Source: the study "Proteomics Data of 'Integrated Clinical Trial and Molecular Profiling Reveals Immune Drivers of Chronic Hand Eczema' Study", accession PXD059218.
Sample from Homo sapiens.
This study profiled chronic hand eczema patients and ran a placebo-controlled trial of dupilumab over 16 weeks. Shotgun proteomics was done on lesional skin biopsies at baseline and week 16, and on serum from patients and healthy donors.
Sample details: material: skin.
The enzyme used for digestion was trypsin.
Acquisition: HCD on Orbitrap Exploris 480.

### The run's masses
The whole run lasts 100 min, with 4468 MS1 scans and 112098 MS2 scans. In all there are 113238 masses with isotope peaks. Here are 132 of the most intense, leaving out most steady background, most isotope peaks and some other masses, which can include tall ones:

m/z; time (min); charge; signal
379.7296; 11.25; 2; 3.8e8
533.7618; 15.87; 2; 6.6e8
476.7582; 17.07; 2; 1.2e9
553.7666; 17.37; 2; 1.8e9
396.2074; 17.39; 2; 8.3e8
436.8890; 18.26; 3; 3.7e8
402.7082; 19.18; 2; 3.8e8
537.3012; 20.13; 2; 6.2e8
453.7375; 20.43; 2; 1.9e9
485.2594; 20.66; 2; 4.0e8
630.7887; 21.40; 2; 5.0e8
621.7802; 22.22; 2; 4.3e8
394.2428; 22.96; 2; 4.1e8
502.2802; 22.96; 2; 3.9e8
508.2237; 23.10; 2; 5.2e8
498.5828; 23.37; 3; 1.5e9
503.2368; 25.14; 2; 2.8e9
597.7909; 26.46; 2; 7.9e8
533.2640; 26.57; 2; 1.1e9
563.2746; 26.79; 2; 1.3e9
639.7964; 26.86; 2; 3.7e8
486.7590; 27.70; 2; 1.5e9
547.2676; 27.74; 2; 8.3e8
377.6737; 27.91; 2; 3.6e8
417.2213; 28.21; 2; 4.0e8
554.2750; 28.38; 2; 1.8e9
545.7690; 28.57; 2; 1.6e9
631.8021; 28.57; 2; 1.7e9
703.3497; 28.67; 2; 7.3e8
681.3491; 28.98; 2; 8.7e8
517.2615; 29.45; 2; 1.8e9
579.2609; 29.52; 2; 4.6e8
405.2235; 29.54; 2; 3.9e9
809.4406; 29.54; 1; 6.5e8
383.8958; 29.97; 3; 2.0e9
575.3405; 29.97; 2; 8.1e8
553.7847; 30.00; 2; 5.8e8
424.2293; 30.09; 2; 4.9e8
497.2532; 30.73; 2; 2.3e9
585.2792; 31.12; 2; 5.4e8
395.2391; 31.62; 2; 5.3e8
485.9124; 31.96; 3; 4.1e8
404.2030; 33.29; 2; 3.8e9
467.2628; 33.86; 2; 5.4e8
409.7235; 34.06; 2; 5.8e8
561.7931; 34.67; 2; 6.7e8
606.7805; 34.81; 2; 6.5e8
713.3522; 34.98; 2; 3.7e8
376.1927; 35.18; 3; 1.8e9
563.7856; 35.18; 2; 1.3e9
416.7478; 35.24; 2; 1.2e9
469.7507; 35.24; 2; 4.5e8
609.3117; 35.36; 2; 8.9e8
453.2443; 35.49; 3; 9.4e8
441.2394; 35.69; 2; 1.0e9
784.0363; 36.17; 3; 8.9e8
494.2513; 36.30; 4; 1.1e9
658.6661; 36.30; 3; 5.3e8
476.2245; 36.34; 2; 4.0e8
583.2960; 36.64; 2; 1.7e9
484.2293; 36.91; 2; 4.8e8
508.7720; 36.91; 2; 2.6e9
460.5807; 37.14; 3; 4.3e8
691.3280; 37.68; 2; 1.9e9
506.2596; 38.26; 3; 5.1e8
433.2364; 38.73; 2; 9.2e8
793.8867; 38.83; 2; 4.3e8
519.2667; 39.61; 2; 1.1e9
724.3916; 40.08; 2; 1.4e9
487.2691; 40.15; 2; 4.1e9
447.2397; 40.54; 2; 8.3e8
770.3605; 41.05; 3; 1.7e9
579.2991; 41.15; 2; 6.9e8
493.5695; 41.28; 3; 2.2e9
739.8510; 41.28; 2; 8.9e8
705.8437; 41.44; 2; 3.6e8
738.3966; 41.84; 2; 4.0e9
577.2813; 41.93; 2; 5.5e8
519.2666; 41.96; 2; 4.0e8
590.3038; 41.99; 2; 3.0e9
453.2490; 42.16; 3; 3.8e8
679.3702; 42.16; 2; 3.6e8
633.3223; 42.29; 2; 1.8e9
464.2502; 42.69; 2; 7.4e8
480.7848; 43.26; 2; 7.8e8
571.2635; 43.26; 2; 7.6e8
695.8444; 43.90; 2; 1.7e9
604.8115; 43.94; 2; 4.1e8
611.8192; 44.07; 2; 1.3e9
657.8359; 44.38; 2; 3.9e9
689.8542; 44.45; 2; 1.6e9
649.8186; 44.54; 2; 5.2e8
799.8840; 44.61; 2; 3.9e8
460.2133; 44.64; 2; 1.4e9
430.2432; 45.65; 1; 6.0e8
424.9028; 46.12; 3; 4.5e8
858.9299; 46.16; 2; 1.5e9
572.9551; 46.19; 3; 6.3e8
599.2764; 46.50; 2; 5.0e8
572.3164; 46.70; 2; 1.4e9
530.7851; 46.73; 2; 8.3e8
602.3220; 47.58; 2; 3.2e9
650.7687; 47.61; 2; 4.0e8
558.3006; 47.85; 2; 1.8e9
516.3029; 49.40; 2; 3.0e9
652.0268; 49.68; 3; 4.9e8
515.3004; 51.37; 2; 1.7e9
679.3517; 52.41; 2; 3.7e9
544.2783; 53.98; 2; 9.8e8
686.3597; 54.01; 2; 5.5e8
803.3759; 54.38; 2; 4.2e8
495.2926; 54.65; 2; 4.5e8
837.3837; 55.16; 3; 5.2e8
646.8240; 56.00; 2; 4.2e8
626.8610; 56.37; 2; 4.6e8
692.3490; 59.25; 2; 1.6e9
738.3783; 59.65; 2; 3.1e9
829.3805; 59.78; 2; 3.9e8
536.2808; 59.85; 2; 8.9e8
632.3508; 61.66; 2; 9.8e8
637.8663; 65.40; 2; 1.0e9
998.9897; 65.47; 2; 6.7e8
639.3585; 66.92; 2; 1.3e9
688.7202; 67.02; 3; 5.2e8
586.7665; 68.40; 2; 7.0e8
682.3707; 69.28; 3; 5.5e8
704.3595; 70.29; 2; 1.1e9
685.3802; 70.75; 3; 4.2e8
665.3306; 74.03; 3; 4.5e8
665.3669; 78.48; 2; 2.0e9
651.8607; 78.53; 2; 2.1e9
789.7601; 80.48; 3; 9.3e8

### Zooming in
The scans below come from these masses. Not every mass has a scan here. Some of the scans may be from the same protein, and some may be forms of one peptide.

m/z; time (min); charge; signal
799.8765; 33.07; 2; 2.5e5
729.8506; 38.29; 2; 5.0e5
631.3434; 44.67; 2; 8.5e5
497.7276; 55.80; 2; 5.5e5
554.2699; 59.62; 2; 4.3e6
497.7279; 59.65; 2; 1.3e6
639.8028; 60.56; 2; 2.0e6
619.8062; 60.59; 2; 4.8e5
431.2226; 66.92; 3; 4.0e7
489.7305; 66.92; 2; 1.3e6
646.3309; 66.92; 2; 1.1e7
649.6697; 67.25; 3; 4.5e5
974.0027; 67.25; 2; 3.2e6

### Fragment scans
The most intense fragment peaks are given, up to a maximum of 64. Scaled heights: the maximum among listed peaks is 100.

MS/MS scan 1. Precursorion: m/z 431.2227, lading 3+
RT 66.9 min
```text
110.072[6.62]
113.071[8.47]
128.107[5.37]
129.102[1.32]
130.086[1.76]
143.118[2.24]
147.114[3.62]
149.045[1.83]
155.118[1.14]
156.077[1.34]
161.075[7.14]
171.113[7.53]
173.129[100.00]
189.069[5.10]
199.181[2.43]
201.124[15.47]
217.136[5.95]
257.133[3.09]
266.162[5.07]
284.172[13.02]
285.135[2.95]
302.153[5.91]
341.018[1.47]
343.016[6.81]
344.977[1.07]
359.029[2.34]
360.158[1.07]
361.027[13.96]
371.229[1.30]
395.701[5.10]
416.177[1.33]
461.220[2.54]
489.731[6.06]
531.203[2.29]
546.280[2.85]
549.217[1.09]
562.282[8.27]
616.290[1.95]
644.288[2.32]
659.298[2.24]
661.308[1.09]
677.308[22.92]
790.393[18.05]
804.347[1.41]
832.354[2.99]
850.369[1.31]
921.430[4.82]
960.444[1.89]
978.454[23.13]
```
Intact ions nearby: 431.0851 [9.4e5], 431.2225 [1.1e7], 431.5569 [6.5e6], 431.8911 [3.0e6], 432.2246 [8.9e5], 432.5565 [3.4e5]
Top candidate: SIIGMIDMFHK
Confidence: high
From: Protein S100-A7 (S100A7, P31151) (or a close relative)
Fragment assignments: 147.11 y1 +K, 284.17 y2 +H, 562.28 y4 +MF, 677.31 y5 +D, 790.39 y6 +I, 395.70 y6^2+, 921.43 y7 +M, 461.22 y7^2+, 978.45 y8 +G, 489.73 y8^2+, 201.12 b2 +SI, 371.23 b4 +IG, 129.10 y1-18, 130.09 y1-17, 266.16 y2-18, 659.30 y5-18, 960.44 y8-18, 173.13 a2, 143.12 internal IG-28, 161.08 internal GM-28, 171.11 internal IG, 189.07 internal GM, 285.14 internal FH, 302.15 internal IGM, 360.16 internal MID, 416.18 internal MFH, 531.20 internal DMFH, 110.07 imm H

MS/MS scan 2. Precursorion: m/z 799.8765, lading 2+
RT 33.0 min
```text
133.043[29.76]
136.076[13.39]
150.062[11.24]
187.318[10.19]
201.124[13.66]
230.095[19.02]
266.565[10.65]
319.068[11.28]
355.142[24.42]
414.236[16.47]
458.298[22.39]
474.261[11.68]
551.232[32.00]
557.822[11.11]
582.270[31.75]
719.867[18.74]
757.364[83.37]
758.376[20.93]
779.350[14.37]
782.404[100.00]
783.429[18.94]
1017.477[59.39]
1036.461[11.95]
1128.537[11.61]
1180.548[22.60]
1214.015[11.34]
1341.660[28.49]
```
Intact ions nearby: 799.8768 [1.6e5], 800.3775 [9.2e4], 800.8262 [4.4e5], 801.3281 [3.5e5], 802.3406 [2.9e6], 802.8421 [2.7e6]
Top candidate: C(cam)PPVQPYPPC(cam)QQK
Confidence: fairly high
From: Small proline-rich protein 2G (SPRR2G, Q9BYE4)
Fragment assignments: 757.36 y6, 1017.48 y8 +PY, 1341.66 y11 +PVQ, 355.14 b3 +C(cam)PP, 582.27 b5 +VQ, 133.04 a1, 230.10 a2, 136.08 imm Y

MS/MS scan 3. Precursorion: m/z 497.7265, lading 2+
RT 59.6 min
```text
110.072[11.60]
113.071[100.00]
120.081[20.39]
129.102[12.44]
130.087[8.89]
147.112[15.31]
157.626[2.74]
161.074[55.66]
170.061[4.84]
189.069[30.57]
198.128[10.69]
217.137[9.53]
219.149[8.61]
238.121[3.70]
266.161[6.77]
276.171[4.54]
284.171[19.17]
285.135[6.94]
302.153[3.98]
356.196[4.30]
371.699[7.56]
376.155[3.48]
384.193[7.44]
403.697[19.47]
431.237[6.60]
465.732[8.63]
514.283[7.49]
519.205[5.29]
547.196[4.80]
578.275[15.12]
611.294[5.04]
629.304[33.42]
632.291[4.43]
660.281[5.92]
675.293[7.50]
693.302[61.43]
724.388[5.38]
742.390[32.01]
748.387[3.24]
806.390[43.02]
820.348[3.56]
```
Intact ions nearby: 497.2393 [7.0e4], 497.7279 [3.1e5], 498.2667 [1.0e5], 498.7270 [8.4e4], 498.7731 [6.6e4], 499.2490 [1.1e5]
Top candidate: GMIDM(ox)FHK
Confidence: high
From: Protein S100-A7 (S100A7, P31151) (or a close relative)
Fragment assignments: 147.11 y1 +K, 284.17 y2 +H, 431.24 y3 +F, 578.28 y4 +M(ox), 693.30 y5 +D, 806.39 y6 +I, 403.70 y6^2+, 189.07 b2 +GM, 302.15 b3 +I, 129.10 y1-18, 130.09 y1-17, 266.16 y2-18, 629.30 y5-64, 675.29 y5-18, 742.39 y6-64, 371.70 y6-64^2+, 161.07 a2, 465.73 prec-64^2+, 285.14 internal FH, 376.16 internal IDM(ox), 547.20 internal DM(ox)FH, 110.07 imm H, 120.08 imm F

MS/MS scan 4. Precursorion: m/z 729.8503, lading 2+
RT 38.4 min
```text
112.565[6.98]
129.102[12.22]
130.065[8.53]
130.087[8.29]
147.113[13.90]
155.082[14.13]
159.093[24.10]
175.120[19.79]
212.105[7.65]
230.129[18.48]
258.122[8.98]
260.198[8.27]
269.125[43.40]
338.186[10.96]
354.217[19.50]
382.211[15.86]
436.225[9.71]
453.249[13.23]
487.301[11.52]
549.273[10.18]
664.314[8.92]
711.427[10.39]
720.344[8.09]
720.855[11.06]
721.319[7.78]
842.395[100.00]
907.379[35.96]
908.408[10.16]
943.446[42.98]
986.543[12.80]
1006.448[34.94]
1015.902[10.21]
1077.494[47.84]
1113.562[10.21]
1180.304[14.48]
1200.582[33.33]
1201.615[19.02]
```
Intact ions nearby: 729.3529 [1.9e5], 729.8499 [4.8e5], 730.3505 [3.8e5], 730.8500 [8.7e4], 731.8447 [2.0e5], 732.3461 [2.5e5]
Top candidate: PGNLAVNEDC(cam)ELK
Confidence: high
From: Mitogen-activated protein kinase 13 (MAPK13, O15264) (or a close relative)
Fragment assignments: 147.11 y1 +K, 260.20 y2 +L, 549.27 y4 +C(cam)E, 907.38 y7 +NED, 1006.45 y8 +V, 1077.49 y9 +A, 155.08 b2 +PG, 269.13 b3 +N, 382.21 b4 +L, 453.25 b5 +A, 129.10 y1-18, 130.09 y1-17, 436.23 b5-17, 354.22 a4

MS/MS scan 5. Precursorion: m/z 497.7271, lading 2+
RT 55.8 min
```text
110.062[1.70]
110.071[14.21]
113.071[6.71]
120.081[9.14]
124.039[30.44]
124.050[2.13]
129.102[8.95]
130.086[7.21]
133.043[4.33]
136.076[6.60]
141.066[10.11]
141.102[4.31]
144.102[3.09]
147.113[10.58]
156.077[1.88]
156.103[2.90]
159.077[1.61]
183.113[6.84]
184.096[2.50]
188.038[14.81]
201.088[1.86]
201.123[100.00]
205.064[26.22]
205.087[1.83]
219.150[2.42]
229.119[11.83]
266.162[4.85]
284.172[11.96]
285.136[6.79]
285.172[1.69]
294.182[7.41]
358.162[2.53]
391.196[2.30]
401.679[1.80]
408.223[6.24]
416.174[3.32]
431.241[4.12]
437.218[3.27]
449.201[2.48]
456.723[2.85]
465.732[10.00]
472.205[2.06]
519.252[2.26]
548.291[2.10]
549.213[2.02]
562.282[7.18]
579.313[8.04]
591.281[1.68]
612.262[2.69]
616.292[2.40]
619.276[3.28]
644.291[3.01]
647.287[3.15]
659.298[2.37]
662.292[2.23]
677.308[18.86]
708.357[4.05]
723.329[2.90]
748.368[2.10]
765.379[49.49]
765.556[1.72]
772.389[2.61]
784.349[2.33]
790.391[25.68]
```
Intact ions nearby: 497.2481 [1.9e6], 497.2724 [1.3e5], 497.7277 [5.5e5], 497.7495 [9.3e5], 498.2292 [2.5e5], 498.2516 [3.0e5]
The same precursor as scan 3, but 4 min earlier. A modification may sit on another residue here, which would move the fragments between the two sites. Shared peaks include scan 3's y1, y2 and y3.
Top candidate: GM(ox)IDMFHK
Confidence: high
From: Protein S100-A7 (S100A7, P31151) (or a close relative)
Fragment assignments: 147.11 y1 +K, 284.17 y2 +H, 431.24 y3 +F, 562.28 y4 +M, 677.31 y5 +D, 790.39 y6 +I, 205.06 b2 +GM(ox), 129.10 y1-18, 130.09 y1-17, 266.16 y2-18, 659.30 y5-18, 141.07 b2-64, 647.29 b6-64, 784.35 b7-64, 465.73 prec-64^2+, 416.17 internal MFH, 110.07 imm H, 120.08 imm F

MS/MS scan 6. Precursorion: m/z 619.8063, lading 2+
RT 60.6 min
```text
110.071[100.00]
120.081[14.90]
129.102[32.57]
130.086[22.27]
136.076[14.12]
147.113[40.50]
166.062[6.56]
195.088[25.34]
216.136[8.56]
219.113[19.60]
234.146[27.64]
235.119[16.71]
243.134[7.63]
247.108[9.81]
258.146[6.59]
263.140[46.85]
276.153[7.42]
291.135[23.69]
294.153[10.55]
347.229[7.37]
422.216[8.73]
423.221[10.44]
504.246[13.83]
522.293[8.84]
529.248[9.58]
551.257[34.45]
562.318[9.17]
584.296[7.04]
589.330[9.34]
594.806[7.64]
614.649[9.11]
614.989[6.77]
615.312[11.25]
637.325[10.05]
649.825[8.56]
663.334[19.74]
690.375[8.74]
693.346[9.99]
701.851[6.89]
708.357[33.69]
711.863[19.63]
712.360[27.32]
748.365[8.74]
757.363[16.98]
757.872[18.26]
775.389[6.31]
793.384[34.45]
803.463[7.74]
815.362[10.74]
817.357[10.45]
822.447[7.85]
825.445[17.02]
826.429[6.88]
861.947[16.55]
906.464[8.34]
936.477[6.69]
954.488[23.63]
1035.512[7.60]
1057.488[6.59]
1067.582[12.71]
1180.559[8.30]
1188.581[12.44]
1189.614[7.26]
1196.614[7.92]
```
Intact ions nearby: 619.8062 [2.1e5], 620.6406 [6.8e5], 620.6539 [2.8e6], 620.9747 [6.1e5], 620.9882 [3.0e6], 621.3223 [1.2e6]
Top candidate: GT(-h2o)NYLADVFEK
Confidence: fairly high
From: Protein S100-A7 (S100A7, P31151)
Fragment assignments: 147.11 y1 +K, 276.15 y2 +E, 423.22 y3 +F, 522.29 y4 +V, 637.33 y5 +D, 708.36 y6 +A, 129.10 y1-18, 130.09 y1-17, 258.15 y2-18, 120.08 imm F, 136.08 imm Y

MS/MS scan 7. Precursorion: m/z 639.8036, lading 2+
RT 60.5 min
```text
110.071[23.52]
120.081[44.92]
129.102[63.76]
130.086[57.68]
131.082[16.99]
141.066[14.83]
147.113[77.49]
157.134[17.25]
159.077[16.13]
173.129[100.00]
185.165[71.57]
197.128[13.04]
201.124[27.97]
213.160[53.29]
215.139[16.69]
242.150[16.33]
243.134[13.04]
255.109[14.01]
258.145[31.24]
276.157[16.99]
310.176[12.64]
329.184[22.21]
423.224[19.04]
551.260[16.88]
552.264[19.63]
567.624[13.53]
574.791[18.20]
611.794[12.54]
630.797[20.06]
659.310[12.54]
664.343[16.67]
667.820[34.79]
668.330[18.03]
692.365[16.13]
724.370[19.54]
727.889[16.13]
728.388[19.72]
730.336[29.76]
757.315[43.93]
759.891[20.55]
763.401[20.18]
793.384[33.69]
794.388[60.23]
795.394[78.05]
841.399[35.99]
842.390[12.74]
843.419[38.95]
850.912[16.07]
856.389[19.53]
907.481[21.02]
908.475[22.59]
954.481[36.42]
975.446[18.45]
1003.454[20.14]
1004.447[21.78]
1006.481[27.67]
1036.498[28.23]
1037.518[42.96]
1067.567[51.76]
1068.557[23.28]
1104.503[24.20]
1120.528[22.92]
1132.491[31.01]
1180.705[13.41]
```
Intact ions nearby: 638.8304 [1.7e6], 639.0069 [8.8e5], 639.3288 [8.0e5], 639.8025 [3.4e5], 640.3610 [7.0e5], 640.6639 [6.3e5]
Relative to scan 6, this peptide measures about 39.99 Da heavier. Recurring here: scan 6's y1, y2 and y3.
Top candidate: GTNYLADVFEK and a sodium ion in place of a proton (+21.982 Da), position not fixed by the fragments
Confidence: fairly high
From: Protein S100-A7 (S100A7, P31151)
Fragment assignments: 147.11 y1 +K, 276.16 y2 +E, 423.22 y3 +F, 659.31 y5 +D(na)V, 730.34 y6 +A, 843.42 y7 +L, 1006.48 y8 +Y, 1120.53 y9 +N, 159.08 b2 +GT, 757.32 b7, 856.39 b8 +V, 1003.45 b9 +F, 1132.49 b10 +E, 129.10 y1-18, 130.09 y1-17, 258.15 y2-18, 552.26 y9-17^2+, 141.07 b2-18, 255.11 b3-18, 131.08 a2, 1104.50 a10, 630.80 prec-18^2+, 120.08 imm F

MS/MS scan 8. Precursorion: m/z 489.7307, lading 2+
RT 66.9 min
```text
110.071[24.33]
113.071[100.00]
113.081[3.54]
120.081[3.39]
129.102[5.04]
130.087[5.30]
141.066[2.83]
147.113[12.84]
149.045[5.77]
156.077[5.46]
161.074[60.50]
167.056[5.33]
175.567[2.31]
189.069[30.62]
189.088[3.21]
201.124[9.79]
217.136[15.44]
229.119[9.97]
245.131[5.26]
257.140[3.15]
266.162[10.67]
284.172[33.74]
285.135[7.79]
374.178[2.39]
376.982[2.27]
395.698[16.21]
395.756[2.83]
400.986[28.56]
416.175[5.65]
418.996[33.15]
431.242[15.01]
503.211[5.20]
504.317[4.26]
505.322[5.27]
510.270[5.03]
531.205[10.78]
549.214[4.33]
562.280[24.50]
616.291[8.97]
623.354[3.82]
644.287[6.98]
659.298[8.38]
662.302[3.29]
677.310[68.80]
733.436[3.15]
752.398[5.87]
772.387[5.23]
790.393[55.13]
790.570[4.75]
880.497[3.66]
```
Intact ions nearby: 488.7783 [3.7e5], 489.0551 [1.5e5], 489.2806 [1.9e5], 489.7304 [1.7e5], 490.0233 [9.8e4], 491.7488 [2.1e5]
Against scan 3, the neutral mass is about 15.99 Da lighter. Recurring here: scan 3's b2, y1, y2 and y3. Moved by the same mass, divided by the ion's charge: scan 3's y4 to 562.28, y5 to 677.31, y6 to 790.39, y6^2+ to 395.70.
Top candidate: GMIDMFHK
Confidence: high
From: Protein S100-A7 (S100A7, P31151) (or a close relative)
Fragment assignments: 147.11 y1 +K, 284.17 y2 +H, 431.24 y3 +F, 562.28 y4 +M, 677.31 y5 +D, 790.39 y6 +I, 395.70 y6^2+, 189.07 b2 +GM, 129.10 y1-18, 130.09 y1-17, 266.16 y2-18, 659.30 y5-18, 772.39 y6-18, 161.07 a2, 201.12 internal ID-28, 217.14 internal MI-28, 229.12 internal ID, 245.13 internal MI, 257.14 internal FH-28, 285.14 internal FH, 416.18 internal MFH, 531.21 internal DMFH, 110.07 imm H, 120.08 imm F

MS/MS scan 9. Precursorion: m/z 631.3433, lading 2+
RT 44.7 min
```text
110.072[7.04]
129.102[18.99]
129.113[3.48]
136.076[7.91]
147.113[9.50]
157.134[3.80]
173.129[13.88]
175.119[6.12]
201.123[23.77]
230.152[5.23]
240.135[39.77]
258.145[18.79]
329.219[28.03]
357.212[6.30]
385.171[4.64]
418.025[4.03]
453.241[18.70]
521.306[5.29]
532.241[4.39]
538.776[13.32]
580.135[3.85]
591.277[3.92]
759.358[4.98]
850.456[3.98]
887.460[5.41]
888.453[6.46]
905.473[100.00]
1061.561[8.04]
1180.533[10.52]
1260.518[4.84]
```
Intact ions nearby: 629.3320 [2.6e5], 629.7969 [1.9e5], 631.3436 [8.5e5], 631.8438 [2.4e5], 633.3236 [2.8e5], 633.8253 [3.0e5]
Top candidate: VTGVPGTEFVQK
Confidence: high
From: Mitogen-activated protein kinase 13 (MAPK13, O15264)
Fragment assignments: 147.11 y1 +K, 521.31 y4 +FVQ, 905.47 y8, 453.24 y8^2+, 1061.56 y10 +GV, 201.12 b2 +VT, 258.15 b3 +G, 357.21 b4 +V, 888.45 b9, 129.10 y1-18, 887.46 y8-18, 240.14 b3-18, 173.13 a2, 230.15 a3, 329.22 a4, 385.17 internal PGTE, 532.24 internal PGTEF

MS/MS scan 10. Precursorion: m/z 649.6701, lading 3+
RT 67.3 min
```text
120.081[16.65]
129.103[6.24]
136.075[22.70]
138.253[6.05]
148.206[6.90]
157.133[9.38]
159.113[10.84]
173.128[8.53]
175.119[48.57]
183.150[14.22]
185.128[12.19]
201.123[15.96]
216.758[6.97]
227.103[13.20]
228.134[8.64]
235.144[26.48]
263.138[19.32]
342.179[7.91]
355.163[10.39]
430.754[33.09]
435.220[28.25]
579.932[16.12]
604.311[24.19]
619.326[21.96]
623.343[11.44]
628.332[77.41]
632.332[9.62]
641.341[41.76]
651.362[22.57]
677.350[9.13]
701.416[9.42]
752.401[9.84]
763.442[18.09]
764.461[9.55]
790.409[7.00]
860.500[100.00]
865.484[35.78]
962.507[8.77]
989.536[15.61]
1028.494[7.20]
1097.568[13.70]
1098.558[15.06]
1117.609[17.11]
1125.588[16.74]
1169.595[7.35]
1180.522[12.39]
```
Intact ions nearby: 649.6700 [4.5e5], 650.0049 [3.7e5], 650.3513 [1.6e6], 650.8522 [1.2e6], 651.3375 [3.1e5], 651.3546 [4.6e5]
Top candidate: YVVQNPEQEPLSQFLR
Confidence: fairly high
From: Protein POF1B (POF1B, Q8WVV4)
Fragment assignments: 175.12 y1 +R, 763.44 y6, 860.50 y7 +P, 430.75 y7^2+, 989.54 y8 +E, 1117.61 y9 +Q, 263.14 b2 +YV, 604.31 b5 +VQN, 235.14 a2, 342.18 internal VQN, 355.16 internal PEQ, 120.08 imm F, 136.08 imm Y

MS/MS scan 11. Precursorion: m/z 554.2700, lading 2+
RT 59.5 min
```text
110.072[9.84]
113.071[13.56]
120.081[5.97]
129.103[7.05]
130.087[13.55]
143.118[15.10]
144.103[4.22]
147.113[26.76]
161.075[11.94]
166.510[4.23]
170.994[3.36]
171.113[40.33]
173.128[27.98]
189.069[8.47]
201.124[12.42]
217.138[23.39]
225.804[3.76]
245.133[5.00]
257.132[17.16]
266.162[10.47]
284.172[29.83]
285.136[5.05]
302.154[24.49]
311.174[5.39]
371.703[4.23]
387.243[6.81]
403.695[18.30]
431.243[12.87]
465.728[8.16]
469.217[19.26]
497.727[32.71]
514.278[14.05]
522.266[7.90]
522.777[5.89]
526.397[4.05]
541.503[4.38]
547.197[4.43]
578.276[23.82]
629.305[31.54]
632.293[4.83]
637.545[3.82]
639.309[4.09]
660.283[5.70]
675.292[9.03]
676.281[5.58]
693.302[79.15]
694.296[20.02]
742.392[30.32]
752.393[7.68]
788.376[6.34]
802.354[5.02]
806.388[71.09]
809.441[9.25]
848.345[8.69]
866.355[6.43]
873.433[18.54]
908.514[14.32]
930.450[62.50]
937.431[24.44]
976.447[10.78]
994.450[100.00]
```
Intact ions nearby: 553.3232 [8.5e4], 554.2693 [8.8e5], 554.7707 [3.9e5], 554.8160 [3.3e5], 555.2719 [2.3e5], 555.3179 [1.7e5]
Against scan 5, the neutral mass is about 113.09 Da heavier. Shared peaks include scan 5's y1, y2 and y3.
Top candidate: IGMIDM(ox)FHK
Confidence: high
From: Protein S100-A7 (S100A7, P31151) (or a close relative)
Fragment assignments: 147.11 y1 +K, 284.17 y2 +H, 431.24 y3 +F, 578.28 y4 +M(ox), 693.30 y5 +D, 806.39 y6 +I, 403.70 y6^2+, 937.43 y7 +M, 469.22 y7^2+, 994.45 y8 +G, 497.73 y8^2+, 171.11 b2 +IG, 302.15 b3 +M, 129.10 y1-18, 130.09 y1-17, 266.16 y2-18, 514.28 y4-64, 629.31 y5-64, 675.29 y5-18, 676.28 y5-17, 742.39 y6-64, 788.38 y6-18, 873.43 y7-64, 930.45 y8-64, 976.45 y8-18, 465.73 y8-64^2+, 143.12 a2, 161.08 internal GM-28, 189.07 internal GM, 217.14 internal MI-28, 245.13 internal MI, 285.14 internal FH, 547.20 internal DM(ox)FH, 110.07 imm H, 120.08 imm F

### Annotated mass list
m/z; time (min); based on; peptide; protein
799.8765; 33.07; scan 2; C(cam)PPVQPYPPC(cam)QQK; SPRR2G
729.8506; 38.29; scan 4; PGNLAVNEDC(cam)ELK; MAPK13 (or a close relative)
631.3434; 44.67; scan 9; VTGVPGTEFVQK; MAPK13
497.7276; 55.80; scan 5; GM(ox)IDMFHK; S100A7 (or a close relative)
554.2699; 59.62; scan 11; IGMIDM(ox)FHK; S100A7 (or a close relative)
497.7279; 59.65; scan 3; GMIDM(ox)FHK; S100A7 (or a close relative)
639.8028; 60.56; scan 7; GTNYLADVFEK, carrying a sodium ion in place of a proton (+21.982 Da) at an undetermined site; S100A7
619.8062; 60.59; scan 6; GT(-h2o)NYLADVFEK; S100A7
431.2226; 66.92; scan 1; SIIGMIDMFHK; S100A7 (or a close relative)
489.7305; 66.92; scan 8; GMIDMFHK; S100A7 (or a close relative)
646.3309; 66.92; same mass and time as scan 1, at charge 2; SIIGMIDMFHK; S100A7 (or a close relative)
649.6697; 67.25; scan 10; YVVQNPEQEPLSQFLR; POF1B
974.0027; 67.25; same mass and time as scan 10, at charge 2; YVVQNPEQEPLSQFLR; POF1B

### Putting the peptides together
- Scans 1, 3, 5, 6, 7, 8 and 11: 4 peptides of Protein S100-A7 (S100A7, P31151). These scans cover residues 9-19 and 51-61 of its 101 residues. 3 of the peptides could also come from a close relative.
- Scans 4 and 9: 2 peptides of Mitogen-activated protein kinase 13 (MAPK13, O15264). These scans cover residues 153-165 and 238-249 of its 365 residues. 1 of the peptides could also come from a close relative.